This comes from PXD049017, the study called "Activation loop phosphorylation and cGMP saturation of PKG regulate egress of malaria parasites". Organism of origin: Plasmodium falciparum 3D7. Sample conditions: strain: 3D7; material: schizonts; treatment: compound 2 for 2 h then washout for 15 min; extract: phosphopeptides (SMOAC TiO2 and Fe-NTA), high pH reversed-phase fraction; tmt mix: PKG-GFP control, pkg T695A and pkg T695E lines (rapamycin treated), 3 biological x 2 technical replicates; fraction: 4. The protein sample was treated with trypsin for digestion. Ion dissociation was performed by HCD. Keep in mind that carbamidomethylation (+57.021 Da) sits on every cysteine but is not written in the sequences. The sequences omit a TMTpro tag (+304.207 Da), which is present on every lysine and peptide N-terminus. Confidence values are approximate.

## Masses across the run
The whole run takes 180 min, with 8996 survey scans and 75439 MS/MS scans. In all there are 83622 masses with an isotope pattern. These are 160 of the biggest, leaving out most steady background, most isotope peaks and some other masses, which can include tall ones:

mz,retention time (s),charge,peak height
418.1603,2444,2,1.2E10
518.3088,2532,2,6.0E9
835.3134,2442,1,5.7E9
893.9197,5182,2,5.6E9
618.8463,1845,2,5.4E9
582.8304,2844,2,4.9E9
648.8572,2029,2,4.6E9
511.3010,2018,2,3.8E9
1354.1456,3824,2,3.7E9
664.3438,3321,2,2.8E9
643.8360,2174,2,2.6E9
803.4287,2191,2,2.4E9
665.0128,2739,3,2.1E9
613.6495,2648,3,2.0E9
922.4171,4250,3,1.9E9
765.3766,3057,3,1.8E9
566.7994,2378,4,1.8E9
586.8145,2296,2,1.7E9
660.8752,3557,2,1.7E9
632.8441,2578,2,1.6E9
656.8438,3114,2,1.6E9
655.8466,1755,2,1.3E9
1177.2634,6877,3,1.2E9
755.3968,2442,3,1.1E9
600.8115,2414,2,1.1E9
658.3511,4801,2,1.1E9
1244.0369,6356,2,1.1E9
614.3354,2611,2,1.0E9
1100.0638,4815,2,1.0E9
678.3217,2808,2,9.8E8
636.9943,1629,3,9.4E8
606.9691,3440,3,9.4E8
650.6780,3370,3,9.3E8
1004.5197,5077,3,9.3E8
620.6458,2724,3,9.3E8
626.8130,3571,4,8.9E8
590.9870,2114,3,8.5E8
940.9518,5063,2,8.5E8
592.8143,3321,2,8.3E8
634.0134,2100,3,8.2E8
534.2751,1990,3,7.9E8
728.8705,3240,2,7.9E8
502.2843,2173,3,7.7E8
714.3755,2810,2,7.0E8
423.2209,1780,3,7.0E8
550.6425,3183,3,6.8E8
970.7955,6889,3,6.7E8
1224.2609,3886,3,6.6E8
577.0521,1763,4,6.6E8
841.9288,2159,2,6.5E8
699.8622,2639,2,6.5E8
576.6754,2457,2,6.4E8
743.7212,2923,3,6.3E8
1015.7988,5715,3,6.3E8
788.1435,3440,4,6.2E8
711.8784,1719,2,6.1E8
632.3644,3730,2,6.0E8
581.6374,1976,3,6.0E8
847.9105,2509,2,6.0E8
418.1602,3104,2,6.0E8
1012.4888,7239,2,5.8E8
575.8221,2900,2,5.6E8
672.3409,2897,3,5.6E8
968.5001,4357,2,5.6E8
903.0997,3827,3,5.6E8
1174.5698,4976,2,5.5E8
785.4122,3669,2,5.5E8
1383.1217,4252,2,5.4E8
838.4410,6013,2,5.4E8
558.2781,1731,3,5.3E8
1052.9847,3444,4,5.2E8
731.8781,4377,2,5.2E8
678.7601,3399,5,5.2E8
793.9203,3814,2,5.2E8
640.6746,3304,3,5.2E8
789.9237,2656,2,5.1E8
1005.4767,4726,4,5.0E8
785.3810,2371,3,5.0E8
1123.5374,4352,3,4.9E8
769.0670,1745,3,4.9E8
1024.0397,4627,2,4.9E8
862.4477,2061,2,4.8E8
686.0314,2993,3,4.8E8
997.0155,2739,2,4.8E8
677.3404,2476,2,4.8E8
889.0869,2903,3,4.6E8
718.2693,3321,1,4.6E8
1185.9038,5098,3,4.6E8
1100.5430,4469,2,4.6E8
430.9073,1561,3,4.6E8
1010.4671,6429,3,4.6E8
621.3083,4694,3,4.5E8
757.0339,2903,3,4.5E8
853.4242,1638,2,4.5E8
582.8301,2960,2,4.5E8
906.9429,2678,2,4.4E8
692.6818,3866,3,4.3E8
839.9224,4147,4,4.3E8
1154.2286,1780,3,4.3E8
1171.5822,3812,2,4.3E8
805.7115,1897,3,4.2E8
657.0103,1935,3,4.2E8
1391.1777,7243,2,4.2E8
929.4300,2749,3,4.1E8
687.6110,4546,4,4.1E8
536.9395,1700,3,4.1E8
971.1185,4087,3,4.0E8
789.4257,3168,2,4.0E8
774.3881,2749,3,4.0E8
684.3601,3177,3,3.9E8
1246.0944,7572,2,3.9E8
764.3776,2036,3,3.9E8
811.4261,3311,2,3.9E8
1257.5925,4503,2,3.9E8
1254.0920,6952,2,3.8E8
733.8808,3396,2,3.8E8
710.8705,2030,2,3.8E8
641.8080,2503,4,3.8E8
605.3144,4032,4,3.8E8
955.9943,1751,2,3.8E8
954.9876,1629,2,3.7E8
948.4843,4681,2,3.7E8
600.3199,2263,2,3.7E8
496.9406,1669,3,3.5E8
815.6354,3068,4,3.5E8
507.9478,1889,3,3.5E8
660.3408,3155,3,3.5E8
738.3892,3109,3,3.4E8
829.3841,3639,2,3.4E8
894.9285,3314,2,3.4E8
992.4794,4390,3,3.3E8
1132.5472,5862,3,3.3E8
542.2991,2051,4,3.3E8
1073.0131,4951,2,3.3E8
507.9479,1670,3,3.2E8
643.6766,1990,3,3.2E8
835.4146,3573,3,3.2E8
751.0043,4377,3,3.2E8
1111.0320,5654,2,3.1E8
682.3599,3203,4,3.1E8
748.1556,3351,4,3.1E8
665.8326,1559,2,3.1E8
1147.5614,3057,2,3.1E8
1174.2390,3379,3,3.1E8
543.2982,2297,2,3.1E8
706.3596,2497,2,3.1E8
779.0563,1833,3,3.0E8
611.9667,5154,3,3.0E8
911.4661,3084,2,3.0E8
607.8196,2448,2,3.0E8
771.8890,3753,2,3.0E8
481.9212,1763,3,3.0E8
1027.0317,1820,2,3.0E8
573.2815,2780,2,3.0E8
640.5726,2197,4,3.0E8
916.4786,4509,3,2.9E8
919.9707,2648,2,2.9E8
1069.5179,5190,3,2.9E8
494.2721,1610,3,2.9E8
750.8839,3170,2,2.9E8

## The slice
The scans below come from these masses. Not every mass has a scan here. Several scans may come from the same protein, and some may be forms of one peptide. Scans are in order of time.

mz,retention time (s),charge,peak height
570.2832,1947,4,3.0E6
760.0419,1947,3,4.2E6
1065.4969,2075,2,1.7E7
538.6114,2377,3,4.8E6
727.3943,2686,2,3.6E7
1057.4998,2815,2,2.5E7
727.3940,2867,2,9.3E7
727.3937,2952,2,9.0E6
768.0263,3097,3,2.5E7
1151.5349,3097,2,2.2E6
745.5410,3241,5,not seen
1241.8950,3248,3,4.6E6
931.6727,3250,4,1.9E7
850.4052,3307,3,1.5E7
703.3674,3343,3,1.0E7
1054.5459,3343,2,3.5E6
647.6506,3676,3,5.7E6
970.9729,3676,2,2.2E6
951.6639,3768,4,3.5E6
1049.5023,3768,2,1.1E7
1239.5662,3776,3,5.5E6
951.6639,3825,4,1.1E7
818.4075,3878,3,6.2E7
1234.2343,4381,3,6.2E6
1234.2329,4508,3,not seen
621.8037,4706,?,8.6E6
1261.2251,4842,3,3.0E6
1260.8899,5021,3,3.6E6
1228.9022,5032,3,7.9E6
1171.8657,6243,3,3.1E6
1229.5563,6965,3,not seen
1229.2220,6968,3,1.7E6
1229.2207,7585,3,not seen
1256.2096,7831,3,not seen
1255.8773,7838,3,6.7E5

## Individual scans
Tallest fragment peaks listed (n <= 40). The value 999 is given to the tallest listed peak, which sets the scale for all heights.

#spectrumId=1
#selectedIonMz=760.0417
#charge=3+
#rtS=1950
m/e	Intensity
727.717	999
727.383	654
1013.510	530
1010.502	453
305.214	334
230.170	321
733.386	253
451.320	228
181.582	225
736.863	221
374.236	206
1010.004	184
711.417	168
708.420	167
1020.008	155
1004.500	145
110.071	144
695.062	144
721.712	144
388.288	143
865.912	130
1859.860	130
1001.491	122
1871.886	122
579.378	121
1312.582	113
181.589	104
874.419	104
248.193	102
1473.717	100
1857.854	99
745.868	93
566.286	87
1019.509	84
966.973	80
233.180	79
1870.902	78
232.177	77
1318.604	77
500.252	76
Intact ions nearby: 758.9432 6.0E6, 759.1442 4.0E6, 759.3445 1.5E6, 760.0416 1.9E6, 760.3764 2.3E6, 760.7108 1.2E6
Ion assignments: y1 at 451.320 | y2 at 579.378 | y3 at 708.420 | b10-H3PO4++ at 736.863 | precursor-H3PO4+++ at 727.383 | immonium H at 110.071 | tag ion at 305.214 | precursor-H3PO4+++ isotope at 727.717
Suggested sequence: S[Phospho]YGREHNINDEQK (prob. 0.90)
Source protein: J domain-containing protein (PF3D7_1142100, Q8IHU4)

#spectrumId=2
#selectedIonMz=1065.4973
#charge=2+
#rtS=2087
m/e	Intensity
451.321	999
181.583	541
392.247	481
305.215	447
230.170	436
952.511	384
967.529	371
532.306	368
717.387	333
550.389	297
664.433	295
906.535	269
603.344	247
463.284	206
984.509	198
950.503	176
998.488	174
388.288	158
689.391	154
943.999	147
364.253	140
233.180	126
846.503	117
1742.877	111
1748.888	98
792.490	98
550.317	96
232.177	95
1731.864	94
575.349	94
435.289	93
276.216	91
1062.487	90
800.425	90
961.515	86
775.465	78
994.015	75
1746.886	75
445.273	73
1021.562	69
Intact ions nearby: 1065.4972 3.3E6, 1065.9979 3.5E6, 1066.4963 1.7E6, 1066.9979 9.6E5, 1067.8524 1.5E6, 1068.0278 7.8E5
Ion assignments: y1 at 451.321 | y2 at 550.389 | y3 at 664.433 | y4 at 792.490 | y5 at 906.535 | y6 at 1021.562 | b1 at 392.247 | b2 at 463.284 | y4-NH3 at 775.465 | b2-H2O at 445.273 | b3-H3PO4 at 532.306 | b4-H3PO4 at 603.344 | b5-H3PO4 at 717.387 | a1 at 364.253 | a2 at 435.289 | tag ion at 305.215
Suggested sequence: SAS[Phospho]ANM[Oxidation]M[Oxidation]DNQNVK (prob. 0.99)
Source protein: J domain-containing protein (PF3D7_1142100, Q8IHU4)

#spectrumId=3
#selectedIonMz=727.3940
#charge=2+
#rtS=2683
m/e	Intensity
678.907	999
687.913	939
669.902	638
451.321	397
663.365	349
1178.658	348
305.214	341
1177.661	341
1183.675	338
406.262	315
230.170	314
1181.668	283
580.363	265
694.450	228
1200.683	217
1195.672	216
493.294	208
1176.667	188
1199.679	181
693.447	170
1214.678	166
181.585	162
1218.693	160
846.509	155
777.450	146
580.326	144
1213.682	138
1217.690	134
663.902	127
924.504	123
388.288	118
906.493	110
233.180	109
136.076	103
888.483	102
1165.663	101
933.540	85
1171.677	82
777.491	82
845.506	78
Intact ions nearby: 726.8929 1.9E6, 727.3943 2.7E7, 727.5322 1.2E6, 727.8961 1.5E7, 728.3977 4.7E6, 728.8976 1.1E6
Ion assignments: y1 at 451.321 | y2 at 580.363 | y3 at 693.447 | b1 at 406.262 | b2 at 493.294 | b3 at 580.326 | b4-H3PO4 at 663.365 | tag ion at 305.214
Suggested sequence: TSST[Phospho]IEK (prob. 0.90) or TSS[Phospho]TIEK (prob. 0.05)
Too few site-determining ions to place the modification firmly.
Source protein: J domain-containing protein (PF3D7_1142100, Q8IHU4)

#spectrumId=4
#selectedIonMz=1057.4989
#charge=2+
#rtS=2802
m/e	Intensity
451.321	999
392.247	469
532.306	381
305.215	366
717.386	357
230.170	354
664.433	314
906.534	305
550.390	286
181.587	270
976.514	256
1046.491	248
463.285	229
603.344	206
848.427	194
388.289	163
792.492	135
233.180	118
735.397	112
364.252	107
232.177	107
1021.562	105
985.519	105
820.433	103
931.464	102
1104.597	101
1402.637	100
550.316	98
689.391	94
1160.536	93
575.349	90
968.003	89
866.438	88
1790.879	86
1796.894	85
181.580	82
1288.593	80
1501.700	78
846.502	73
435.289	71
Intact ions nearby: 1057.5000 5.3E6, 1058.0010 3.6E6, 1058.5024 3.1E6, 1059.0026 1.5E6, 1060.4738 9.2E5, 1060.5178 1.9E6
Against scan 2, this peptide measures about 16.00 Da lighter. The peaks in common include scan 2's b1, b2, y1, y2, y3, y4, y5 and y6.
Ion assignments: y1 at 451.321 | y2 at 550.390 | y3 at 664.433 | y4 at 792.492 | y5 at 906.534 | y6 at 1021.562 | b1 at 392.247 | b2 at 463.285 | y7-CH4SO at 1104.597 | b3-H3PO4 at 532.306 | b4-H3PO4 at 603.344 | b5-H3PO4 at 717.386 | b6-H3PO4 at 848.427 | a1 at 364.252 | a2 at 435.289 | tag ion at 305.215
Suggested sequence: SAS[Phospho]ANMM[Oxidation]DNQNVK (prob. 0.95)
Source protein: J domain-containing protein (PF3D7_1142100, Q8IHU4)

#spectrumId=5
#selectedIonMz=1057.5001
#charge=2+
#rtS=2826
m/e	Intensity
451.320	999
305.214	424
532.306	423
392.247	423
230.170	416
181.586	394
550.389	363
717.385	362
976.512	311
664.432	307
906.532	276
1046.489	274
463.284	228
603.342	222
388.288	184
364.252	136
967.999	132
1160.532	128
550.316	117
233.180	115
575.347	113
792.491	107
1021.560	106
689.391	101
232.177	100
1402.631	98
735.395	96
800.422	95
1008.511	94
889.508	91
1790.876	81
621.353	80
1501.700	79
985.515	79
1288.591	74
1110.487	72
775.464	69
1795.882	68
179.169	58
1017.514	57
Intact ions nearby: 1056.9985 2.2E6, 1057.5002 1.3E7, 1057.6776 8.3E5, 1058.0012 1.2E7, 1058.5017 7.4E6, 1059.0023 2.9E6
Same precursor as scan 4 and at about the same time. A modification may sit on another residue here, which would move the fragments between the two sites. Recurring here: scan 4's b1, b2, y1, y2, y3, y4, y5 and y6.
Ion assignments: y1 at 451.320 | y2 at 550.389 | y3 at 664.432 | y4 at 792.491 | y5 at 906.532 | y6 at 1021.560 | b1 at 392.247 | b2 at 463.284 | y4-NH3 at 775.464 | y5-NH3 at 889.508 | b3-H3PO4 at 532.306 | b4-H3PO4 at 603.342 | b5-H3PO4 at 717.385 | b8-H3PO4 at 1110.487 | a1 at 364.252 | precursor-H3PO4++ at 1008.511 | tag ion at 305.214
Suggested sequence: SAS[Phospho]ANM[Oxidation]MDNQNVK (prob. 0.60) or SAS[Phospho]ANMM[Oxidation]DNQNVK (prob. 0.40)
Too few site-determining ions to place the modification firmly.
Source protein: J domain-containing protein (PF3D7_1142100, Q8IHU4)

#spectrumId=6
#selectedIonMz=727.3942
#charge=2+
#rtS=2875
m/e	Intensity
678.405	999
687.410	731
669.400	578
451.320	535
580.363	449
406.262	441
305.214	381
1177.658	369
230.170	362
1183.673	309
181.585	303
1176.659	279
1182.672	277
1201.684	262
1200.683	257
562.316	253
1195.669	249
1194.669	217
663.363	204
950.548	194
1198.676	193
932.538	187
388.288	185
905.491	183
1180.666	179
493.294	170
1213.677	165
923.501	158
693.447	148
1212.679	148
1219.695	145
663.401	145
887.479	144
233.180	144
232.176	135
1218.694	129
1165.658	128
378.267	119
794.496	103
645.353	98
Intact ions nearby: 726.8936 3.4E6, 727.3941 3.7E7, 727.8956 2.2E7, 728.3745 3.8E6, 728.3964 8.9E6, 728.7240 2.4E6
Same precursor as scan 3, but 3 min later. A modification may sit on another residue here, which would move the fragments between the two sites. The peaks in common include scan 3's b1, b2, y1, y2 and y3.
Ion assignments: y1 at 451.320 | y2 at 580.363 | y3 at 693.447 | y4 at 794.496 | b1 at 406.262 | b2 at 493.294 | y6-H3PO4 at 950.548 | b3-H3PO4 at 562.316 | b4-H3PO4 at 663.363 | b6-H3PO4 at 905.491 | a1 at 378.267 | precursor-H3PO4++ at 678.405 | tag ion at 305.214
Suggested sequence: TSS[Phospho]TIEK (prob. 0.98)
Source protein: J domain-containing protein (PF3D7_1142100, Q8IHU4)

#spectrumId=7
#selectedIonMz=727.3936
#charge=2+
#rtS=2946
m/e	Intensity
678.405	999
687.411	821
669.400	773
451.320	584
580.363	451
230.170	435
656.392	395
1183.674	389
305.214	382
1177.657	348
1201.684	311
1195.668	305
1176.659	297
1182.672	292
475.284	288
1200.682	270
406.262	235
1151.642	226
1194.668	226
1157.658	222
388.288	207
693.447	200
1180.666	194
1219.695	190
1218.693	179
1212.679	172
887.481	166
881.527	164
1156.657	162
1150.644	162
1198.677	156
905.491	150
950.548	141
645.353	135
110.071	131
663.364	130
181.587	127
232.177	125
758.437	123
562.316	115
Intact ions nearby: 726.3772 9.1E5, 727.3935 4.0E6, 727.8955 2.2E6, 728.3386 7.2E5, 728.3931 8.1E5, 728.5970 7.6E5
Same precursor as scan 3, but 4 min later. A modification may sit on another residue here, which would move the fragments between the two sites. Shared peaks include that scan's b1, y1, y2 and y3.
Ion assignments: y1 at 451.320 | y2 at 580.363 | y3 at 693.447 | y5 at 881.527 | b1 at 406.262 | y6-H3PO4 at 950.548 | b2-H3PO4 at 475.284 | b3-H3PO4 at 562.316 | b4-H3PO4 at 663.364 | b6-H3PO4 at 905.491 | precursor-H3PO4++ at 678.405 | tag ion at 305.214
Suggested sequence: TS[Phospho]STIEK (prob. 0.95)
Source protein: J domain-containing protein (PF3D7_1142100, Q8IHU4)

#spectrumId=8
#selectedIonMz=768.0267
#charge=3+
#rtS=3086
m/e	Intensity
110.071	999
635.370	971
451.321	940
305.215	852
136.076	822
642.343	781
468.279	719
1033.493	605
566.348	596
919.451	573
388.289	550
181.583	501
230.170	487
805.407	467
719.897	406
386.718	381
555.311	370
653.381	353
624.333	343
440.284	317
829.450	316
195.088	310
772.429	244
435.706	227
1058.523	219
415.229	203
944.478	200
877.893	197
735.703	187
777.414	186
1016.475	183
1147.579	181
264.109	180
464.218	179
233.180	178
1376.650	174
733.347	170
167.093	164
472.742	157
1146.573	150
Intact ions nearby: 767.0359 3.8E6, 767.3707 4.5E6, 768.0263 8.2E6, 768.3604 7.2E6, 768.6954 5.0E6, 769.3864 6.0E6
Ion assignments: y1 at 451.321 | y2 at 566.348 | y3 at 733.347 | y4++ at 435.706 | y5++ at 464.218 | b1 at 468.279 | b2 at 555.311 | b3 at 642.343 | b4 at 805.407 | b5 at 919.451 | b6 at 1033.493 | b7 at 1146.573 | y3-H3PO4 at 635.370 | y4-H3PO4 at 772.429 | y4-H3PO4++ at 386.718 | y5-H3PO4 at 829.450 | y5-H3PO4++ at 415.229 | y6-H3PO4 at 944.478 | y6-H3PO4++ at 472.742 | y7-H3PO4 at 1058.523 | b3-H2O at 624.333 | b6-NH3 at 1016.475 | a1 at 440.284 | a4 at 777.414 | int GH-CO at 167.093 | int GH at 195.088 | immonium H at 110.071 | immonium Y at 136.076 | tag ion at 305.215 | b7 isotope at 1147.579
Suggested sequence: YSSYNNLNDGHS[Phospho]DK (prob. 0.99)
Source protein: J domain-containing protein (PF3D7_1142100, Q8IHU4)

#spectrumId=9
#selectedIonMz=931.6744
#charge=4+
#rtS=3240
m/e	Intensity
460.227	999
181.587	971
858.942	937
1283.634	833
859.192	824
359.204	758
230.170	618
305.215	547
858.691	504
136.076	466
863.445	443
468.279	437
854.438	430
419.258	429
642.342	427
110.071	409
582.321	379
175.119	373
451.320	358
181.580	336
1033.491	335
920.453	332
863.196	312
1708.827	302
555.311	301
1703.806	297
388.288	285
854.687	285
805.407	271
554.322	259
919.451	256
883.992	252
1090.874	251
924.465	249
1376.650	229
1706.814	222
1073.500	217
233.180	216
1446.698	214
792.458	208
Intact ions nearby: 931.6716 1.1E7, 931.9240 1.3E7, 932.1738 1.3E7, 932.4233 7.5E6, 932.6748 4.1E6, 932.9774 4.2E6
Ion assignments: y1 at 175.119 | y3 at 359.204 | b1 at 468.279 | b2 at 555.311 | b3 at 642.342 | b4 at 805.407 | b5 at 919.451 | b6 at 1033.491 | immonium H at 110.071 | immonium Y at 136.076 | tag ion at 305.215
Suggested sequence: YSSYNNLNDGHS[Phospho]DKSS[Phospho]S[Phospho]NNKPSR (prob. 0.25) or YSSYNNLNDGHS[Phospho]DKS[Phospho]S[Phospho]SNNKPSR (prob. 0.20) or YSSYNNLNDGHS[Phospho]DKS[Phospho]SS[Phospho]NNKPSR (prob. 0.20) or YSSYNNLNDGHSDKS[Phospho]S[Phospho]S[Phospho]NNKPSR (prob. 0.15)
Too few site-determining ions to place the modification firmly.
Source protein: J domain-containing protein (PF3D7_1142100, Q8IHU4), if the peptide is right

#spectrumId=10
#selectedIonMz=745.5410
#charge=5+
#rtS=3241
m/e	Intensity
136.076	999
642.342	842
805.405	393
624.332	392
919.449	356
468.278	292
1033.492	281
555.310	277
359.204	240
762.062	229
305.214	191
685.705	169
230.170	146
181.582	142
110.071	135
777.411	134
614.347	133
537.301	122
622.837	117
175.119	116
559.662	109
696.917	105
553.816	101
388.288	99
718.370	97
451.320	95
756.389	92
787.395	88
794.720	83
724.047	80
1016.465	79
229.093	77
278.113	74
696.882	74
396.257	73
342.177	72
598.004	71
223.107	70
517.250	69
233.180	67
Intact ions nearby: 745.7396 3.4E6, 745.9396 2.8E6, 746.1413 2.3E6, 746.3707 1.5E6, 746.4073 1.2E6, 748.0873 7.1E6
Ion assignments: y1 at 175.119 | y3 at 359.204 | y4++ at 396.257 | y7++ at 553.816 | b1 at 468.278 | b2 at 555.310 | b3 at 642.342 | b4 at 805.405 | b5 at 919.449 | b6 at 1033.492 | y3-NH3 at 342.177 | b2-H2O at 537.301 | b3-H2O at 624.332 | b4-H2O at 787.395 | b6-NH3 at 1016.465 | a3 at 614.347 | a4 at 777.411 | int NN at 229.093 | int YN at 278.113 | immonium H at 110.071 | immonium Y at 136.076 | tag ion at 305.214
Suggested sequence: YSSYNNLNDGHS[Phospho]DKS[Phospho]S[Phospho]SNNKPSR (prob. 0.45) or YSSYNNLNDGHS[Phospho]DKSS[Phospho]S[Phospho]NNKPSR (prob. 0.15) or YSSYNNLNDGHS[Phospho]DKS[Phospho]SS[Phospho]NNKPSR (prob. 0.15) or YSSYNNLNDGHSDKS[Phospho]S[Phospho]S[Phospho]NNKPSR (prob. 0.10)
Too few site-determining ions to place the modification firmly.
Source protein: J domain-containing protein (PF3D7_1142100, Q8IHU4)

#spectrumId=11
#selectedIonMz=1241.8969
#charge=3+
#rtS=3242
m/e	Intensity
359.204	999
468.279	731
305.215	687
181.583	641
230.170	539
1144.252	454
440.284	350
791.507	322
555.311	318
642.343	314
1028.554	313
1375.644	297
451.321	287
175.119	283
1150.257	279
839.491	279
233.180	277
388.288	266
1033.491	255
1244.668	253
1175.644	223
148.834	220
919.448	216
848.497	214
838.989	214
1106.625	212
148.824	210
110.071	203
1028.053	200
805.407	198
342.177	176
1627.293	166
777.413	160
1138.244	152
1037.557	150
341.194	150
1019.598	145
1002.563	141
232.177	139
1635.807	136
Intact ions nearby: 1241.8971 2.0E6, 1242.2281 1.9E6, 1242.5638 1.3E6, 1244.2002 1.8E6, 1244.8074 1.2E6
Compared with scan 8, this peptide measures about 1421.61 Da heavier. Recurring here: scan 8's b1, b2, b3, b4, b5 and b6.
Ion assignments: y1 at 175.119 | y3 at 359.204 | y4 at 791.507 | y6 at 1019.598 | y7 at 1106.625 | b1 at 468.279 | b2 at 555.311 | b3 at 642.343 | b4 at 805.407 | b5 at 919.448 | b6 at 1033.491 | b9 at 1375.644 | y3-H2O at 341.194 | y3-NH3 at 342.177 | y6-NH3 at 1002.563 | y8-H3PO4 at 1175.644 | a1 at 440.284 | a4 at 777.413 | immonium H at 110.071 | tag ion at 305.215
Suggested sequence: YSSYNNLNDGHS[Phospho]DKS[Phospho]S[Phospho]SNNKPSR (prob. 0.65) or YSSYNNLNDGHS[Phospho]DKS[Phospho]SS[Phospho]NNKPSR (prob. 0.20) or YSSYNNLNDGHS[Phospho]DKSS[Phospho]S[Phospho]NNKPSR (prob. 0.05)
Too few site-determining ions to place the modification firmly.
Source protein: J domain-containing protein (PF3D7_1142100, Q8IHU4)

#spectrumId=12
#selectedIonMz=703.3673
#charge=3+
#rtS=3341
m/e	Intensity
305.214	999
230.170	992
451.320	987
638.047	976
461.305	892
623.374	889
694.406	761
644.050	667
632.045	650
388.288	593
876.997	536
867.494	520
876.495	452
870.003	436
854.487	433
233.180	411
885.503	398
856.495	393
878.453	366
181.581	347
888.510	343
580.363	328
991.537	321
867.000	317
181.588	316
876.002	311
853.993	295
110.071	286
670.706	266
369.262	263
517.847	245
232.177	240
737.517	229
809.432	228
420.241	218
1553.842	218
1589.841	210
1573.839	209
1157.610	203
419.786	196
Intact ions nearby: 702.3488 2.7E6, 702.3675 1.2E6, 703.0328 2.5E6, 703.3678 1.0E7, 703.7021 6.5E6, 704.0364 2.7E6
Ion assignments: y1 at 451.320 | y2 at 580.363 | y3 at 694.406 | y4 at 809.432 | b1 at 737.517 | b1++ at 369.262 | b2++ at 419.786 | y5-H3PO4 at 878.453 | y6-H3PO4 at 991.537 | b3-H3PO4++ at 461.305 | b4-H3PO4++ at 517.847 | precursor-H3PO4+++ at 670.706 | tag ion at 305.214
Suggested sequence: KTT[Phospho]LS[Phospho]DNEK (prob. 0.98)
Source protein: J domain-containing protein (PF3D7_1142100, Q8IHU4)

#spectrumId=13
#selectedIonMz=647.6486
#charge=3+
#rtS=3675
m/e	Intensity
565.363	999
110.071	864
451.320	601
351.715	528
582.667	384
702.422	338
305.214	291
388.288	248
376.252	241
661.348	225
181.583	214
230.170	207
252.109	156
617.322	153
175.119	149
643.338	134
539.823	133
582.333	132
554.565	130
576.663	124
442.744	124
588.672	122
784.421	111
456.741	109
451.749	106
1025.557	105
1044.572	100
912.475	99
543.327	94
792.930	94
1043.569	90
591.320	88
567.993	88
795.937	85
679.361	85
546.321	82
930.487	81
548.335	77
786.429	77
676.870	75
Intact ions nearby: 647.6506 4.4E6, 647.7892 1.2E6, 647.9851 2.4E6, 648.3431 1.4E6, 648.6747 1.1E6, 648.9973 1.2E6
Ion assignments: y1 at 451.320 | y2 at 565.363 | y3 at 702.422 | y3++ at 351.715 | b1 at 376.252 | b4 at 679.361 | y2-NH3 at 548.335 | b3-H2O at 546.321 | b4-H2O at 661.348 | int HN at 252.109 | immonium H at 110.071 | tag ion at 305.214
Suggested sequence: ATSDLS[Phospho]S[Phospho]IHNK (prob. 0.70) or ATS[Phospho]DLS[Phospho]SIHNK (prob. 0.15) or ATS[Phospho]DLSS[Phospho]IHNK (prob. 0.05)
Too few site-determining ions to place the modification firmly.
Source protein: J domain-containing protein (PF3D7_1142100, Q8IHU4)

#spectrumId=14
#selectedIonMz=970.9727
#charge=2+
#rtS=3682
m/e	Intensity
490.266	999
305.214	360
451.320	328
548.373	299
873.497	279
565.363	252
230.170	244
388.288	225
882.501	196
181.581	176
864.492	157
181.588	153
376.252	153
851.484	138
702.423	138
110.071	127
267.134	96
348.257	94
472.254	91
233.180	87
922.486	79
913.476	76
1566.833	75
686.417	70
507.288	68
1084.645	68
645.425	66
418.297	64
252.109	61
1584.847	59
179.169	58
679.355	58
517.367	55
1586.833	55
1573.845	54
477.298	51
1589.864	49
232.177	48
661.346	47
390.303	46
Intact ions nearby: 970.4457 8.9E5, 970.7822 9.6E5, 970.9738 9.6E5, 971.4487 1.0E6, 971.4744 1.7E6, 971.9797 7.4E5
Ion assignments: y1 at 451.320 | y2 at 565.363 | y3 at 702.423 | b1 at 376.252 | b2 at 477.298 | y7-H3PO4 at 1084.645 | b4-H3PO4 at 661.346 | a1 at 348.257 | immonium H at 110.071 | tag ion at 305.214
Suggested sequence: ATS[Phospho]DLS[Phospho]SIHNK (prob. 0.45) or ATS[Phospho]DLSS[Phospho]IHNK (prob. 0.35) or ATSDLS[Phospho]S[Phospho]IHNK (prob. 0.15)
Too few site-determining ions to place the modification firmly.
Source protein: J domain-containing protein (PF3D7_1142100, Q8IHU4)

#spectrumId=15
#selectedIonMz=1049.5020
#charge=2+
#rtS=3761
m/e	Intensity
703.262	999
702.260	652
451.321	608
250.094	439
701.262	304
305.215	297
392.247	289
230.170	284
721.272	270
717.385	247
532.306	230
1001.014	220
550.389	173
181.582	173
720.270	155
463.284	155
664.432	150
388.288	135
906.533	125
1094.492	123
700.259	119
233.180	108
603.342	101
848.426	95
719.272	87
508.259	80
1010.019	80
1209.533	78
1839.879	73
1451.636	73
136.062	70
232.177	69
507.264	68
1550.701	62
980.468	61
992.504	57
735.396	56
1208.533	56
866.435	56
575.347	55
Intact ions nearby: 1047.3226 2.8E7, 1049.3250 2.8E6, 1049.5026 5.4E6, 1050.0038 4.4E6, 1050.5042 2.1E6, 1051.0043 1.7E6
Relative to scan 4, the neutral mass is about 15.99 Da lighter. The peaks in common include that scan's b1, b2, y1, y2, y3 and y5.
Ion assignments: y1 at 451.321 | y2 at 550.389 | y3 at 664.432 | y5 at 906.533 | b1 at 392.247 | b2 at 463.284 | b3-H3PO4 at 532.306 | b4-H3PO4 at 603.342 | b5-H3PO4 at 717.385 | b6-H3PO4 at 848.426 | b8-H3PO4 at 1094.492 | b9-H3PO4 at 1208.533 | tag ion at 305.215 | b9-H3PO4 isotope at 1209.533
Suggested sequence: SAS[Phospho]ANMMDNQNVK (prob. 0.99)
Source protein: J domain-containing protein (PF3D7_1142100, Q8IHU4)

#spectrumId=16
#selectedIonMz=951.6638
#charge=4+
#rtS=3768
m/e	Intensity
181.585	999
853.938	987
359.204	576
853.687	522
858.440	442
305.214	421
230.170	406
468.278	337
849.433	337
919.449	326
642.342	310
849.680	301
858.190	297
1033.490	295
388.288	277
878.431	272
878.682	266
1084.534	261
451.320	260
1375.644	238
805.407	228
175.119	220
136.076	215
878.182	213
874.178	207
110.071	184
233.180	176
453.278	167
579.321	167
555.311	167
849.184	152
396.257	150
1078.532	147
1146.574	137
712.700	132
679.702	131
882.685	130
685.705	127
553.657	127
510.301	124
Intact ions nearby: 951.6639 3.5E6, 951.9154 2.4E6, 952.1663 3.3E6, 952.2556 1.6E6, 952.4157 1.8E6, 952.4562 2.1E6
Relative to scan 8, this peptide measures about 1501.57 Da heavier. Recurring here: that scan's b1, b2, b3, b4, b5, b6 and b7.
Ion assignments: y1 at 175.119 | y3 at 359.204 | y4++ at 396.257 | y5++ at 453.278 | y6++ at 510.301 | b1 at 468.278 | b2 at 555.311 | b3 at 642.342 | b4 at 805.407 | b5 at 919.449 | b6 at 1033.490 | b7 at 1146.574 | b9 at 1375.644 | immonium H at 110.071 | immonium Y at 136.076 | tag ion at 305.214
Suggested sequence: YSSYNNLNDGHS[Phospho]DKS[Phospho]S[Phospho]S[Phospho]NNKPSR (prob. 0.90)
Source protein: J domain-containing protein (PF3D7_1142100, Q8IHU4)

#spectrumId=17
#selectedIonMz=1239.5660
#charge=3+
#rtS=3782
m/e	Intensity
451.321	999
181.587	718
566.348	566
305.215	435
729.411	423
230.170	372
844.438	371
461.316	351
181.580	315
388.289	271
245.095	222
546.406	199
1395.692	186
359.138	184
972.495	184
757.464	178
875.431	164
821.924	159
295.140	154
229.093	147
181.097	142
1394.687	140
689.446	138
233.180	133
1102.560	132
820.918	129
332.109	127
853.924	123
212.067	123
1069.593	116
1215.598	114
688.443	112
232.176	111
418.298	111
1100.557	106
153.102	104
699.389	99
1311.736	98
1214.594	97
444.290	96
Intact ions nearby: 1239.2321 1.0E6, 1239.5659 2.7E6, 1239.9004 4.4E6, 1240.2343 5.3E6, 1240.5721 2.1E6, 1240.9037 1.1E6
Ion assignments: y1 at 451.321 | y2 at 566.348 | y3 at 729.411 | y4 at 844.438 | y5 at 972.495 | y6 at 1100.557 | y7 at 1214.594 | b1 at 461.316 | b3 at 688.443 | y9-CH4SO at 1394.687 | b4-H2O at 757.464 | a2 at 546.406 | int NN at 229.093 | int PM[Oxidation] at 245.095 | int PM[Oxidation]N at 359.138 | tag ion at 305.215 | y7 isotope at 1215.598 | y9-CH4SO isotope at 1395.692
Suggested sequence: RINSM[Oxidation]NNLQS[Phospho]EDLNNDPM[Oxidation]NQQDYDK (prob. 0.50) or RINS[Phospho]M[Oxidation]NNLQSEDLNNDPM[Oxidation]NQQDYDK (prob. 0.40)
Too few site-determining ions to place the modification firmly.
Source protein: J domain-containing protein (PF3D7_1142100, Q8IHU4)

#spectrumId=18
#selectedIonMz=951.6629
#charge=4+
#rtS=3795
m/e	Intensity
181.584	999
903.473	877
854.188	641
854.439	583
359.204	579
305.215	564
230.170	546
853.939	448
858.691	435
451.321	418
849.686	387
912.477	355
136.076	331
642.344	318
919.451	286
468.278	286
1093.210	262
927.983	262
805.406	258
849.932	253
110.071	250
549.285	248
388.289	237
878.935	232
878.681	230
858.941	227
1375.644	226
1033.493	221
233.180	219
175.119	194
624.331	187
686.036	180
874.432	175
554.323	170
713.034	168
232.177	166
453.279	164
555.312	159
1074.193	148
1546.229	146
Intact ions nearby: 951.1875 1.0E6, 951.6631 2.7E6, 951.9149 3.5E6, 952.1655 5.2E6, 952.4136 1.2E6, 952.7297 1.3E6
Same precursor as scan 16 and at about the same time. Recurring here: that scan's b3, b4, b5, b6, b9, y1, y3 and y5++.
Ion assignments: y1 at 175.119 | y3 at 359.204 | y5++ at 453.279 | b1 at 468.278 | b2 at 555.312 | b3 at 642.344 | b4 at 805.406 | b5 at 919.451 | b6 at 1033.493 | b9 at 1375.644 | b3-H2O at 624.331 | immonium H at 110.071 | immonium Y at 136.076 | tag ion at 305.215
Suggested sequence: YSSYNNLNDGHS[Phospho]DKS[Phospho]S[Phospho]S[Phospho]NNKPSR (prob. 0.75)
Source protein: J domain-containing protein (PF3D7_1142100, Q8IHU4), if the peptide is right

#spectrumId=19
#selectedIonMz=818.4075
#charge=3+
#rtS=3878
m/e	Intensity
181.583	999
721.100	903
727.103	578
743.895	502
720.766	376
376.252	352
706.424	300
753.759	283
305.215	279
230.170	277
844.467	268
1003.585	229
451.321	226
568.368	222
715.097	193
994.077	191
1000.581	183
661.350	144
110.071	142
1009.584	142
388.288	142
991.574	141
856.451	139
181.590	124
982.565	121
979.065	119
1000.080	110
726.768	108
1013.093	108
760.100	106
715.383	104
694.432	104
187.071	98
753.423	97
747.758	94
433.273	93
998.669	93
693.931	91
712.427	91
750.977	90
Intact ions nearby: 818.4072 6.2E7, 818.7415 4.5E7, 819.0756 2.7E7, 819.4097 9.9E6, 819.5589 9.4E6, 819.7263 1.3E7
Ion assignments: y1 at 451.321 | b1 at 376.252 | b4-H3PO4 at 661.350 | immonium H at 110.071 | tag ion at 305.215
Suggested sequence: ATS[Phospho]DLS[Phospho]S[Phospho]IHNKK (prob. 0.50) or AT[Phospho]SDLS[Phospho]S[Phospho]IHNKK (prob. 0.05)
Too few site-determining ions to place the modification firmly.
Source protein: J domain-containing protein (PF3D7_1142100, Q8IHU4), if the peptide is right

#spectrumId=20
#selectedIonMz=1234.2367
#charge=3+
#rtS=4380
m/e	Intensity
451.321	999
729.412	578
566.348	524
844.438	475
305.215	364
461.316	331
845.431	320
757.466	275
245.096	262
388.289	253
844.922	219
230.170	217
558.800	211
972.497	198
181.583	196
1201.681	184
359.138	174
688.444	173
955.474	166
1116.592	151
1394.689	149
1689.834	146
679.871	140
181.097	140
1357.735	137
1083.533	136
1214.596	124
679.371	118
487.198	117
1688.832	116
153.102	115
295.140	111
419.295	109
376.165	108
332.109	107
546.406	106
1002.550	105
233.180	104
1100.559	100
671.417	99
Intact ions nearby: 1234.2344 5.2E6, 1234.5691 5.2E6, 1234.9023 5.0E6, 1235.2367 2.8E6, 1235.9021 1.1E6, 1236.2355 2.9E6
Ion assignments: y1 at 451.321 | y2 at 566.348 | y3 at 729.412 | y4 at 844.438 | y5 at 972.497 | y6 at 1100.559 | y7 at 1214.596 | b1 at 461.316 | b3 at 688.444 | y5-NH3 at 955.474 | y6-NH3 at 1083.533 | y9-CH4SO at 1394.689 | b3-NH3 at 671.417 | b4-H3PO4 at 757.466 | b6-H3PO4 at 1002.550 | b7-H3PO4 at 1116.592 | b7-H3PO4++ at 558.800 | b9-H3PO4 at 1357.735 | b9-H3PO4++ at 679.371 | b12-H3PO4 at 1688.832 | b12-H3PO4++ at 844.922 | a2 at 546.406 | int PM[Oxidation] at 245.096 | int SED at 332.109 | int PM[Oxidation]N at 359.138 | int PM[Oxidation]NQ at 487.198 | tag ion at 305.215 | b9-H3PO4++ isotope at 679.871 | b12-H3PO4++ isotope at 845.431 | b12-H3PO4 isotope at 1689.834
Suggested sequence: RINS[Phospho]MNNLQSEDLNNDPM[Oxidation]NQQDYDK (prob. 0.99)
Source protein: J domain-containing protein (PF3D7_1142100, Q8IHU4)

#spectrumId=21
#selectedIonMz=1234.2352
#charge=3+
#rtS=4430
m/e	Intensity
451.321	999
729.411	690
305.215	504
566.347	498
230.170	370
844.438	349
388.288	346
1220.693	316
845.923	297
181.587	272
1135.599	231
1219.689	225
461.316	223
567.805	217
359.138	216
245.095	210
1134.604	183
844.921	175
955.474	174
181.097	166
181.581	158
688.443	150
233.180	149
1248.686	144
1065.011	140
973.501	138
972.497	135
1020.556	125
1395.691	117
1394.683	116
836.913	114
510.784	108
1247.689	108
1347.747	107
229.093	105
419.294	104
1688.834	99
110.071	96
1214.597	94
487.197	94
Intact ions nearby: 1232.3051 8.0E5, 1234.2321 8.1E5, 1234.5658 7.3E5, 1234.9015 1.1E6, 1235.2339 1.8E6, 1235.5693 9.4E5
Same precursor as scan 20. A modification may sit on another residue here, which would move the fragments between the two sites. Shared peaks include that scan's b1, b3, y1, y2, y3, y4, y5 and y7.
Ion assignments: y1 at 451.321 | y2 at 566.347 | y3 at 729.411 | y4 at 844.438 | y5 at 972.497 | y7 at 1214.597 | b1 at 461.316 | b3 at 688.443 | b6 at 1020.556 | b6++ at 510.784 | b7 at 1134.604 | b7++ at 567.805 | b8 at 1247.689 | y5-NH3 at 955.474 | y9-CH4SO at 1394.683 | b12-H3PO4 at 1688.834 | b12-H3PO4++ at 844.921 | a8 at 1219.689 | int NN at 229.093 | int PM[Oxidation] at 245.095 | int PM[Oxidation]N at 359.138 | int PM[Oxidation]NQ at 487.197 | tag ion at 305.215 | y5 isotope at 973.501 | b7 isotope at 1135.599 | a8 isotope at 1220.693 | b8 isotope at 1248.686 | y9-CH4SO isotope at 1395.691
Suggested sequence: RINSMNNLQS[Phospho]EDLNNDPM[Oxidation]NQQDYDK (prob. 0.99)
Source protein: J domain-containing protein (PF3D7_1142100, Q8IHU4)

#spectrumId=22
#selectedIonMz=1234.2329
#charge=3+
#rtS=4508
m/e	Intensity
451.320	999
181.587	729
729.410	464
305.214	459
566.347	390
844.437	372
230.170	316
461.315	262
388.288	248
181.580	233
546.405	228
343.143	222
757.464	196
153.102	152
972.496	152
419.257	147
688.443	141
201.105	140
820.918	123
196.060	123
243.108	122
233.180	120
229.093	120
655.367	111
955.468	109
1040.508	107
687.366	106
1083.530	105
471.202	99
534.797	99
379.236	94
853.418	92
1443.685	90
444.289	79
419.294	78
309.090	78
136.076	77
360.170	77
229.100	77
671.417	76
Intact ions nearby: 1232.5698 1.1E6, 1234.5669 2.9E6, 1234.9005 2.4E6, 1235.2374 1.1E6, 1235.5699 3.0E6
The same precursor as scan 21. A modification may sit on another residue here, which would move the fragments between the two sites. Recurring here: that scan's b1, b3, y1, y2, y3, y4 and y5.
Ion assignments: y1 at 451.320 | y2 at 566.347 | y3 at 729.410 | y4 at 844.437 | y5 at 972.496 | b1 at 461.315 | b3 at 688.443 | y5-NH3 at 955.468 | y6-NH3 at 1083.530 | b3-NH3 at 671.417 | b4-H3PO4 at 757.464 | b4-H3PO4++ at 379.236 | b9-H3PO4++ at 687.366 | a2 at 546.405 | int PM-CO at 201.105 | int NN at 229.093 | int PM at 229.100 | int NQ at 243.108 | int PMN at 343.143 | int PMNQ at 471.202 | immonium Y at 136.076 | tag ion at 305.214
Suggested sequence: RINS[Phospho]M[Oxidation]NNLQSEDLNNDPMNQQDYDK (prob. 0.80) or RINS[Phospho]MNNLQSEDLNNDPM[Oxidation]NQQDYDK (prob. 0.05)
Too few site-determining ions to place the modification firmly.
Source protein: J domain-containing protein (PF3D7_1142100, Q8IHU4)

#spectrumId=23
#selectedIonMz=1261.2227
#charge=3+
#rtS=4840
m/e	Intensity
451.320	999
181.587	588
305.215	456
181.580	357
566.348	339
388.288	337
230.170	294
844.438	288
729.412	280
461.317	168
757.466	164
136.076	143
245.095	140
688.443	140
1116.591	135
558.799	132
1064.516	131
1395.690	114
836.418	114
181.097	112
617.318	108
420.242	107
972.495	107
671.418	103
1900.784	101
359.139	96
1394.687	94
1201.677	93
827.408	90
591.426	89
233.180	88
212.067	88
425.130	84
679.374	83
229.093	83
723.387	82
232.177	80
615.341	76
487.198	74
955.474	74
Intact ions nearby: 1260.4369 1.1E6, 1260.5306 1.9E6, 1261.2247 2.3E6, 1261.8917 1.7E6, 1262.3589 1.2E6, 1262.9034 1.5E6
Ion assignments: y1 at 451.320 | y2 at 566.348 | y3 at 729.412 | y4 at 844.438 | y5 at 972.495 | b1 at 461.317 | b3 at 688.443 | y4-NH3 at 827.408 | y5-NH3 at 955.474 | y9-CH4SO at 1394.687 | b3-NH3 at 671.418 | b4-H3PO4 at 757.466 | b7-H3PO4 at 1116.591 | b7-H3PO4++ at 558.799 | b8-H3PO4++ at 615.341 | b9-H3PO4++ at 679.374 | int NN at 229.093 | int PM[Oxidation] at 245.095 | int PM[Oxidation]N at 359.139 | int PM[Oxidation]NQ at 487.198 | immonium Y at 136.076 | tag ion at 305.215 | y9-CH4SO isotope at 1395.690
Suggested sequence: RINS[Phospho]MNNLQS[Phospho]EDLNNDPM[Oxidation]NQQDYDK via the M+1 peak (prob. 0.75)
Source protein: J domain-containing protein (PF3D7_1142100, Q8IHU4), if the peptide is right

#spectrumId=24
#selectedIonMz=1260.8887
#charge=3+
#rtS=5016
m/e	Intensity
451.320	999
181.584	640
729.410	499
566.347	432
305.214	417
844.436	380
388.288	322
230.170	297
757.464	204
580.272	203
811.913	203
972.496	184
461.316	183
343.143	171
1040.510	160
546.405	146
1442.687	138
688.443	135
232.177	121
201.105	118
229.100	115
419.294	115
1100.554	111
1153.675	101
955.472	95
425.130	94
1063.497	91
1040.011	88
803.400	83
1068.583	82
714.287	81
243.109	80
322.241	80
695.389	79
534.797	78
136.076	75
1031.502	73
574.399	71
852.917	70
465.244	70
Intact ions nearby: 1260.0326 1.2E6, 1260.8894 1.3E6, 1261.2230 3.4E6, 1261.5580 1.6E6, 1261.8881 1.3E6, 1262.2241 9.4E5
Relative to scan 20, the neutral mass is about 79.96 Da heavier. Recurring here: scan 20's b1, b3, y1, y2, y3, y4, y5 and y6.
Ion assignments: y1 at 451.320 | y2 at 566.347 | y3 at 729.410 | y4 at 844.436 | y5 at 972.496 | y6 at 1100.554 | y9 at 1442.687 | b1 at 461.316 | b2 at 574.399 | b3 at 688.443 | y5-NH3 at 955.472 | b4-H3PO4 at 757.464 | a2 at 546.405 | int PM-CO at 201.105 | int PM at 229.100 | int NQ at 243.109 | int PMN at 343.143 | int PMNQQD at 714.287 | immonium Y at 136.076 | tag ion at 305.214
Suggested sequence: RINS[Phospho]M[Oxidation]NNLQS[Phospho]EDLNNDPMNQQDYDK (prob. 0.95)
Source protein: J domain-containing protein (PF3D7_1142100, Q8IHU4)

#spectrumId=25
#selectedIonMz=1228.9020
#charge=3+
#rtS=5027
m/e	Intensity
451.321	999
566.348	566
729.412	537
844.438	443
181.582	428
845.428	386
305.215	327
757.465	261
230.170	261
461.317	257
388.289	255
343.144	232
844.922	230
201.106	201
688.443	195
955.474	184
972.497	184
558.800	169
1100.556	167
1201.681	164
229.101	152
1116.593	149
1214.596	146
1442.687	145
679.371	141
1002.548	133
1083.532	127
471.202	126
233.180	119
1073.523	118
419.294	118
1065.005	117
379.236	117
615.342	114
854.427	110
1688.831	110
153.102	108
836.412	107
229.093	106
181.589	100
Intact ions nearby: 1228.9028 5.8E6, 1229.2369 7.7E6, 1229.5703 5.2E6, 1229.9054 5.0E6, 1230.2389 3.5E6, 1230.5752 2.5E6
Against scan 21, the neutral mass is about 16.00 Da lighter. The peaks in common include scan 21's b1, b3, y1, y2, y3, y4, y5 and y7.
Ion assignments: y1 at 451.321 | y2 at 566.348 | y3 at 729.412 | y4 at 844.438 | y5 at 972.497 | y6 at 1100.556 | y7 at 1214.596 | y9 at 1442.687 | b1 at 461.317 | b3 at 688.443 | y5-NH3 at 955.474 | y6-NH3 at 1083.532 | b4-H3PO4 at 757.465 | b4-H3PO4++ at 379.236 | b6-H3PO4 at 1002.548 | b7-H3PO4 at 1116.593 | b7-H3PO4++ at 558.800 | b8-H3PO4++ at 615.342 | b9-H3PO4++ at 679.371 | b12-H3PO4 at 1688.831 | b12-H3PO4++ at 844.922 | int PM-CO at 201.106 | int NN at 229.093 | int PM at 229.101 | int PMN at 343.144 | int PMNQ at 471.202 | tag ion at 305.215 | b12-H3PO4++ isotope at 845.428
Suggested sequence: RINS[Phospho]MNNLQSEDLNNDPMNQQDYDK (prob. 0.99)
Source protein: J domain-containing protein (PF3D7_1142100, Q8IHU4)

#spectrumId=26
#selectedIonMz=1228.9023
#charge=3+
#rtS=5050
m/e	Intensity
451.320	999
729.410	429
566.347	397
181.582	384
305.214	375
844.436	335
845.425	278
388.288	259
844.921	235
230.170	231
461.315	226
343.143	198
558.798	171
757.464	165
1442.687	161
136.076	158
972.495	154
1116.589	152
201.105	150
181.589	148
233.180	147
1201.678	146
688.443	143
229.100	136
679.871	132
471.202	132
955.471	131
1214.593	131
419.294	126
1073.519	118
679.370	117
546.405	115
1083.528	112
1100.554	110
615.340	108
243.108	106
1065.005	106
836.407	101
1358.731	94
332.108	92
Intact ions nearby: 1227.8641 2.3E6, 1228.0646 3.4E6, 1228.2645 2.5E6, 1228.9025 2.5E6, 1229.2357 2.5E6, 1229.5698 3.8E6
The same precursor as scan 25 and at about the same time. Recurring here: that scan's y1, y2, y3, y4, y5, y6, y7 and y9.
Ion assignments: y1 at 451.320 | y2 at 566.347 | y3 at 729.410 | y4 at 844.436 | y5 at 972.495 | y6 at 1100.554 | y7 at 1214.593 | y9 at 1442.687 | b1 at 461.315 | b3 at 688.443 | y5-NH3 at 955.471 | y6-NH3 at 1083.528 | b4-H3PO4 at 757.464 | b7-H3PO4 at 1116.589 | b7-H3PO4++ at 558.798 | b8-H3PO4++ at 615.340 | b9-H3PO4++ at 679.370 | b12-H3PO4++ at 844.921 | a2 at 546.405 | int PM-CO at 201.105 | int PM at 229.100 | int NQ at 243.108 | int SED at 332.108 | int PMN at 343.143 | int PMNQ at 471.202 | immonium Y at 136.076 | tag ion at 305.214 | b9-H3PO4++ isotope at 679.871 | b12-H3PO4++ isotope at 845.425
Suggested sequence: RINS[Phospho]MNNLQSEDLNNDPMNQQDYDK (prob. 0.99)
Source protein: J domain-containing protein (PF3D7_1142100, Q8IHU4)

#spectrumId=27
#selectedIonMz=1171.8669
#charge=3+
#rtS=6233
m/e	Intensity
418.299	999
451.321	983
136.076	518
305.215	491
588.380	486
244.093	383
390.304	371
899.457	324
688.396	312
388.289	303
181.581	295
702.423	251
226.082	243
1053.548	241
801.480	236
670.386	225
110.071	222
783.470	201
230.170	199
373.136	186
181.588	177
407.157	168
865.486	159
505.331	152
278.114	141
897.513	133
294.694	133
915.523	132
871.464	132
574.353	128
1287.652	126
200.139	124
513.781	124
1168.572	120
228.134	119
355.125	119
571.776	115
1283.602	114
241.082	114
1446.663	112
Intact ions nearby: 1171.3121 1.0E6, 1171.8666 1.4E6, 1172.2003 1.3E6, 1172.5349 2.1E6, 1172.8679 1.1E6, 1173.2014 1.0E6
Ion assignments: y1 at 451.321 | y2 at 588.380 | y2++ at 294.694 | y3 at 702.423 | y4 at 865.486 | y6 at 1053.548 | y7 at 1168.572 | y8 at 1283.602 | y9 at 1446.663 | b1 at 418.299 | b2 at 505.331 | b5 at 899.457 | b3-H3PO4 at 574.353 | b4-H3PO4 at 688.396 | b5-H3PO4 at 801.480 | b6-H3PO4 at 915.523 | b9-H3PO4 at 1287.652 | a1 at 390.304 | a5 at 871.464 | int NI-CO at 200.139 | int NE-H2O at 226.082 | int NI at 228.134 | int NE at 244.093 | int YN at 278.114 | int NEE-H2O at 355.125 | int NEE at 373.136 | int YNE at 407.157 | immonium H at 110.071 | immonium Y at 136.076 | tag ion at 305.215
Suggested sequence: ISS[Phospho]NINEENIYNEYYDDGMYNHK (prob. 0.98)
Source protein: J domain-containing protein (PF3D7_1142100, Q8IHU4)

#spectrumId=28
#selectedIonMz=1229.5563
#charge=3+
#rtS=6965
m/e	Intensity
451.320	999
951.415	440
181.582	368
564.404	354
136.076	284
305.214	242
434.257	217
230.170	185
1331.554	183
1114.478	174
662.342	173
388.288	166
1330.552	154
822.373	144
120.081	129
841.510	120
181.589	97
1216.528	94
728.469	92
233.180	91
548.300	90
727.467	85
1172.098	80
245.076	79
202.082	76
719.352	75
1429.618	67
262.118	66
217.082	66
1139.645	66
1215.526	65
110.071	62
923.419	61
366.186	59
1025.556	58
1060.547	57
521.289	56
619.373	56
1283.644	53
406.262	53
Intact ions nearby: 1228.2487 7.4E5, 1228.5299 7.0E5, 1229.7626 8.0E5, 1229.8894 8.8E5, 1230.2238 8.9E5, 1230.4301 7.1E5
Ion assignments: y1 at 451.320 | y2 at 564.404 | y3 at 727.467 | y4 at 841.510 | b1 at 434.257 | b2 at 548.300 | b3 at 662.342 | b4 at 822.373 | b5 at 951.415 | b6 at 1114.478 | b7 at 1215.526 | b8 at 1330.552 | b9 at 1429.618 | y6-H3PO4 at 1025.556 | a1 at 406.262 | a5 at 923.419 | int SN at 202.082 | int TD at 217.082 | int DE at 245.076 | int FN at 262.118 | immonium F at 120.081 | immonium Y at 136.076 | tag ion at 305.214 | y3 isotope at 728.469 | b7 isotope at 1216.528 | b8 isotope at 1331.554
Suggested sequence: ENNCEYTDVDETSNVFNNLS[Phospho]DNYIK via the M+1 peak (prob. 0.85) or ENNCEYTDVDETS[Phospho]NVFNNLSDNYIK via the M+1 peak (prob. 0.05)
Too few site-determining ions to place the modification firmly.
Source protein: J domain-containing protein (PF3D7_1142100, Q8IHU4)

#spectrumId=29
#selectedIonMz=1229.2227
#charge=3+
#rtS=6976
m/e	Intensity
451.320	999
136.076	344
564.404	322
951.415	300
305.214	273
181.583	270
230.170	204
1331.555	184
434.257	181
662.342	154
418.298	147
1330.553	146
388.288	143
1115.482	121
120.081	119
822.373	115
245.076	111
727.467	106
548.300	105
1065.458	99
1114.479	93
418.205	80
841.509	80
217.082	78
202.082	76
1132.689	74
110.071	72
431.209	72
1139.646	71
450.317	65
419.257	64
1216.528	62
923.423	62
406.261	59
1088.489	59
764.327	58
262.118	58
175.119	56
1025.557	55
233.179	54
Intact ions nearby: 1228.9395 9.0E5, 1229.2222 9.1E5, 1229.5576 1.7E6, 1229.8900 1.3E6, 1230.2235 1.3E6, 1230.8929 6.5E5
Ion assignments: y1 at 451.320 | y2 at 564.404 | y3 at 727.467 | y4 at 841.509 | b1 at 434.257 | b2 at 548.300 | b3 at 662.342 | b4 at 822.373 | b5 at 951.415 | b6 at 1114.479 | b8 at 1330.553 | y6-H3PO4 at 1025.557 | a1 at 406.261 | a5 at 923.423 | int SN at 202.082 | int TD at 217.082 | int DE at 245.076 | int FN at 262.118 | immonium F at 120.081 | immonium Y at 136.076 | tag ion at 305.214 | b6 isotope at 1115.482 | b8 isotope at 1331.555
Suggested sequence: ENNCEYTDVDETSNVFNNLS[Phospho]DNYIK (prob. 0.85) or ENNCEYTDVDETS[Phospho]NVFNNLSDNYIK (prob. 0.05)
Too few site-determining ions to place the modification firmly.
Source protein: J domain-containing protein (PF3D7_1142100, Q8IHU4)

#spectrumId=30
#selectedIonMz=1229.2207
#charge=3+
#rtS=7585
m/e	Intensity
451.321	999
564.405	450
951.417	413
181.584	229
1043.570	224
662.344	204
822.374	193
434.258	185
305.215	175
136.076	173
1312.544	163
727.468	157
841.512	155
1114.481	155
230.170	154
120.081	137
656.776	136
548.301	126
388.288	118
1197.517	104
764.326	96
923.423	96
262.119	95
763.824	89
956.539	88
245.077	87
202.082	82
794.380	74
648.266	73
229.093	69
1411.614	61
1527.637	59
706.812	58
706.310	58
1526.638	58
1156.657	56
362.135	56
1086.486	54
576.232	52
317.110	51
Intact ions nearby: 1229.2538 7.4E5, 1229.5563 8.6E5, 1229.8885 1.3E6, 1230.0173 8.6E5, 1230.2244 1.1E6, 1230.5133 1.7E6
The same precursor as scan 29, but 10 min later. A modification may sit on another residue here, which would move the fragments between the two sites. The peaks in common include scan 29's b3, b4, b5, b6, y1, y2, y3 and y4.
Ion assignments: y1 at 451.321 | y2 at 564.405 | y3 at 727.468 | y4 at 841.512 | y5 at 956.539 | y6 at 1043.570 | y7 at 1156.657 | b1 at 434.258 | b2 at 548.301 | b3 at 662.344 | b4 at 822.374 | b5 at 951.417 | b6 at 1114.481 | b7-H3PO4 at 1197.517 | b8-H3PO4 at 1312.544 | b9-H3PO4 at 1411.614 | b10-H3PO4 at 1526.638 | a4 at 794.380 | a5 at 923.423 | a6 at 1086.486 | int SN at 202.082 | int NN at 229.093 | int DE at 245.077 | int FN at 262.119 | int SDN at 317.110 | immonium F at 120.081 | immonium Y at 136.076 | tag ion at 305.215 | b10-H3PO4 isotope at 1527.637
Suggested sequence: ENNCEYT[Phospho]DVDETSNVFNNLSDNYIK (prob. 0.99)
Source protein: J domain-containing protein (PF3D7_1142100, Q8IHU4)

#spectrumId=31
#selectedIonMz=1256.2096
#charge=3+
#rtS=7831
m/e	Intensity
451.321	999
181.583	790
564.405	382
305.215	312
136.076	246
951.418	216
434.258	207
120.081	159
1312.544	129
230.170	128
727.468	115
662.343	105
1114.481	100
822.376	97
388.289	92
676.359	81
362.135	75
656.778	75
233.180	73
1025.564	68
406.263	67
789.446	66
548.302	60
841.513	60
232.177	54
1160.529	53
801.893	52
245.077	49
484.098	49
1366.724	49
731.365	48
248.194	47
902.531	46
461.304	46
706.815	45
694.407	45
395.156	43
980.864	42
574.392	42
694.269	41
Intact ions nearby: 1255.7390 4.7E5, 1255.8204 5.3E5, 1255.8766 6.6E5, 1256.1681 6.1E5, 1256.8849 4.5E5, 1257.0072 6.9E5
Ion assignments: y1 at 451.321 | y2 at 564.405 | y3 at 727.468 | y4 at 841.513 | b1 at 434.258 | b2 at 548.302 | b3 at 662.343 | b4 at 822.376 | b5 at 951.418 | b6 at 1114.481 | y6-H3PO4 at 1025.564 | y9-H3PO4 at 1366.724 | b8-H3PO4 at 1312.544 | a1 at 406.263 | int DE at 245.077 | immonium F at 120.081 | immonium Y at 136.076 | tag ion at 305.215
Suggested sequence: ENNCEYT[Phospho]DVDETSNVFNNLS[Phospho]DNYIK via the M+1 peak (prob. 0.85) or ENNCEYTDVDETS[Phospho]NVFNNLS[Phospho]DNYIK via the M+1 peak (prob. 0.10)
Too few site-determining ions to place the modification firmly.
Source protein: J domain-containing protein (PF3D7_1142100, Q8IHU4)

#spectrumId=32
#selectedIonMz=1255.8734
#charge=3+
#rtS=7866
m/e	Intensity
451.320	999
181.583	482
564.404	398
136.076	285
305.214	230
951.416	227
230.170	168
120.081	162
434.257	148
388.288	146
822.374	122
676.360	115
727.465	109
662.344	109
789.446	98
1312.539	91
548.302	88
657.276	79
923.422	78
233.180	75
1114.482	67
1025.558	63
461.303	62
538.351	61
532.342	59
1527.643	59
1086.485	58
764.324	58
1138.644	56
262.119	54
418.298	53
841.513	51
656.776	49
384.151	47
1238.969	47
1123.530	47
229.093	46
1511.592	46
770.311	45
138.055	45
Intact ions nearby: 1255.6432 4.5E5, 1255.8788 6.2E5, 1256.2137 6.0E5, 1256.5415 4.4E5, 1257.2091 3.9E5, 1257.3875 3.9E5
Relative to scan 29, the neutral mass is about 79.95 Da heavier. Recurring here: that scan's b3, b4, b5, b6, y1, y2, y3 and y4.
Ion assignments: y1 at 451.320 | y2 at 564.404 | y3 at 727.465 | y4 at 841.513 | y6 at 1123.530 | b1 at 434.257 | b2 at 548.302 | b3 at 662.344 | b4 at 822.374 | b5 at 951.416 | b6 at 1114.482 | y6-H3PO4 at 1025.558 | y7-H3PO4 at 1138.644 | b8-H3PO4 at 1312.539 | a5 at 923.422 | a6 at 1086.485 | int NN at 229.093 | int FN at 262.119 | immonium F at 120.081 | immonium Y at 136.076 | tag ion at 305.214
Suggested sequence: ENNCEYT[Phospho]DVDETSNVFNNLS[Phospho]DNYIK (prob. 0.85) or ENNCEYTDVDETS[Phospho]NVFNNLS[Phospho]DNYIK (prob. 0.10)
Too few site-determining ions to place the modification firmly.
Source protein: J domain-containing protein (PF3D7_1142100, Q8IHU4)

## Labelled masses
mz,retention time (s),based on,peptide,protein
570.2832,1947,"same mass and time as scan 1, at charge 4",S[Phospho]YGREHNINDEQK,J domain-containing protein (Q8IHU4)
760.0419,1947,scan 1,S[Phospho]YGREHNINDEQK,J domain-containing protein (Q8IHU4)
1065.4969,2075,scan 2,SAS[Phospho]ANM[Oxidation]M[Oxidation]DNQNVK,J domain-containing protein (Q8IHU4)
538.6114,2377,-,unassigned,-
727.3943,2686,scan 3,TSST[Phospho]IEK (site uncertain),J domain-containing protein (Q8IHU4)
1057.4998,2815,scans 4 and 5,SAS[Phospho]ANMM[Oxidation]DNQNVK,J domain-containing protein (Q8IHU4)
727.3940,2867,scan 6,TSS[Phospho]TIEK,J domain-containing protein (Q8IHU4)
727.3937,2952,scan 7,TS[Phospho]STIEK,J domain-containing protein (Q8IHU4)
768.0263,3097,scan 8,YSSYNNLNDGHS[Phospho]DK,J domain-containing protein (Q8IHU4)
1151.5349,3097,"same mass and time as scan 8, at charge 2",YSSYNNLNDGHS[Phospho]DK,J domain-containing protein (Q8IHU4)
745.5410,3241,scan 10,YSSYNNLNDGHS[Phospho]DKS[Phospho]S[Phospho]SNNKPSR (site uncertain),J domain-containing protein (Q8IHU4)
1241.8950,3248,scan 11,YSSYNNLNDGHS[Phospho]DKS[Phospho]S[Phospho]SNNKPSR (site uncertain),J domain-containing protein (Q8IHU4)
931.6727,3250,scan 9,YSSYNNLNDGHS[Phospho]DKSS[Phospho]S[Phospho]NNKPSR (only a guess),"J domain-containing protein (Q8IHU4), if the peptide is right"
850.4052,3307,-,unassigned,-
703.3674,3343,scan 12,KTT[Phospho]LS[Phospho]DNEK,J domain-containing protein (Q8IHU4)
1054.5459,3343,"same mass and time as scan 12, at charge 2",KTT[Phospho]LS[Phospho]DNEK,J domain-containing protein (Q8IHU4)
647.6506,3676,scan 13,ATSDLS[Phospho]S[Phospho]IHNK (site uncertain),J domain-containing protein (Q8IHU4)
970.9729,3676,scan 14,ATS[Phospho]DLS[Phospho]SIHNK (site uncertain),J domain-containing protein (Q8IHU4)
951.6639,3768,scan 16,YSSYNNLNDGHS[Phospho]DKS[Phospho]S[Phospho]S[Phospho]NNKPSR,J domain-containing protein (Q8IHU4)
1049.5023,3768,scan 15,SAS[Phospho]ANMMDNQNVK,J domain-containing protein (Q8IHU4)
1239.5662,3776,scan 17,RINSM[Oxidation]NNLQS[Phospho]EDLNNDPM[Oxidation]NQQDYDK (site uncertain),J domain-containing protein (Q8IHU4)
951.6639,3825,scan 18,YSSYNNLNDGHS[Phospho]DKS[Phospho]S[Phospho]S[Phospho]NNKPSR (uncertain),"J domain-containing protein (Q8IHU4), if the peptide is right"
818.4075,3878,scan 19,ATS[Phospho]DLS[Phospho]S[Phospho]IHNKK (uncertain),"J domain-containing protein (Q8IHU4), if the peptide is right"
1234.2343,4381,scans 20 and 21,RINS[Phospho]MNNLQSEDLNNDPM[Oxidation]NQQDYDK,J domain-containing protein (Q8IHU4)
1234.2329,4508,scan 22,RINS[Phospho]M[Oxidation]NNLQSEDLNNDPMNQQDYDK (site uncertain),J domain-containing protein (Q8IHU4)
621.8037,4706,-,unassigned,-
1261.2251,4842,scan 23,RINS[Phospho]MNNLQS[Phospho]EDLNNDPM[Oxidation]NQQDYDK via the M+1 peak (uncertain),"J domain-containing protein (Q8IHU4), if the peptide is right"
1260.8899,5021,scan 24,RINS[Phospho]M[Oxidation]NNLQS[Phospho]EDLNNDPMNQQDYDK,J domain-containing protein (Q8IHU4)
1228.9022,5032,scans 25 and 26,RINS[Phospho]MNNLQSEDLNNDPMNQQDYDK,J domain-containing protein (Q8IHU4)
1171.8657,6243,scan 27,ISS[Phospho]NINEENIYNEYYDDGMYNHK,J domain-containing protein (Q8IHU4)
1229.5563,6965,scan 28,ENNCEYTDVDETSNVFNNLS[Phospho]DNYIK via the M+1 peak (site uncertain),J domain-containing protein (Q8IHU4)
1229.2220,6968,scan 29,ENNCEYTDVDETSNVFNNLS[Phospho]DNYIK (site uncertain),J domain-containing protein (Q8IHU4)
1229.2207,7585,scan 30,ENNCEYT[Phospho]DVDETSNVFNNLSDNYIK,J domain-containing protein (Q8IHU4)
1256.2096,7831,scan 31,ENNCEYT[Phospho]DVDETSNVFNNLS[Phospho]DNYIK via the M+1 peak (site uncertain),J domain-containing protein (Q8IHU4)
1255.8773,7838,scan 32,ENNCEYT[Phospho]DVDETSNVFNNLS[Phospho]DNYIK (site uncertain),J domain-containing protein (Q8IHU4)

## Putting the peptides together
- Scans 1, 2, 3, 4, 5, 6, 7, 8, 10, 11, 12, 13, 14, 15, 16, 17, 20, 21, 22, 24, 25, 26, 27, 28, 29, 30, 31 and 32: 10 peptides of J domain-containing protein (PF3D7_1142100, Q8IHU4). These scans cover residues 51-73, 312-318, 337-372, 379-391, 488-512, 527-546 and 569-593 of its 2738 residues. Scans 9, 18, 19 and 23 may belong here too.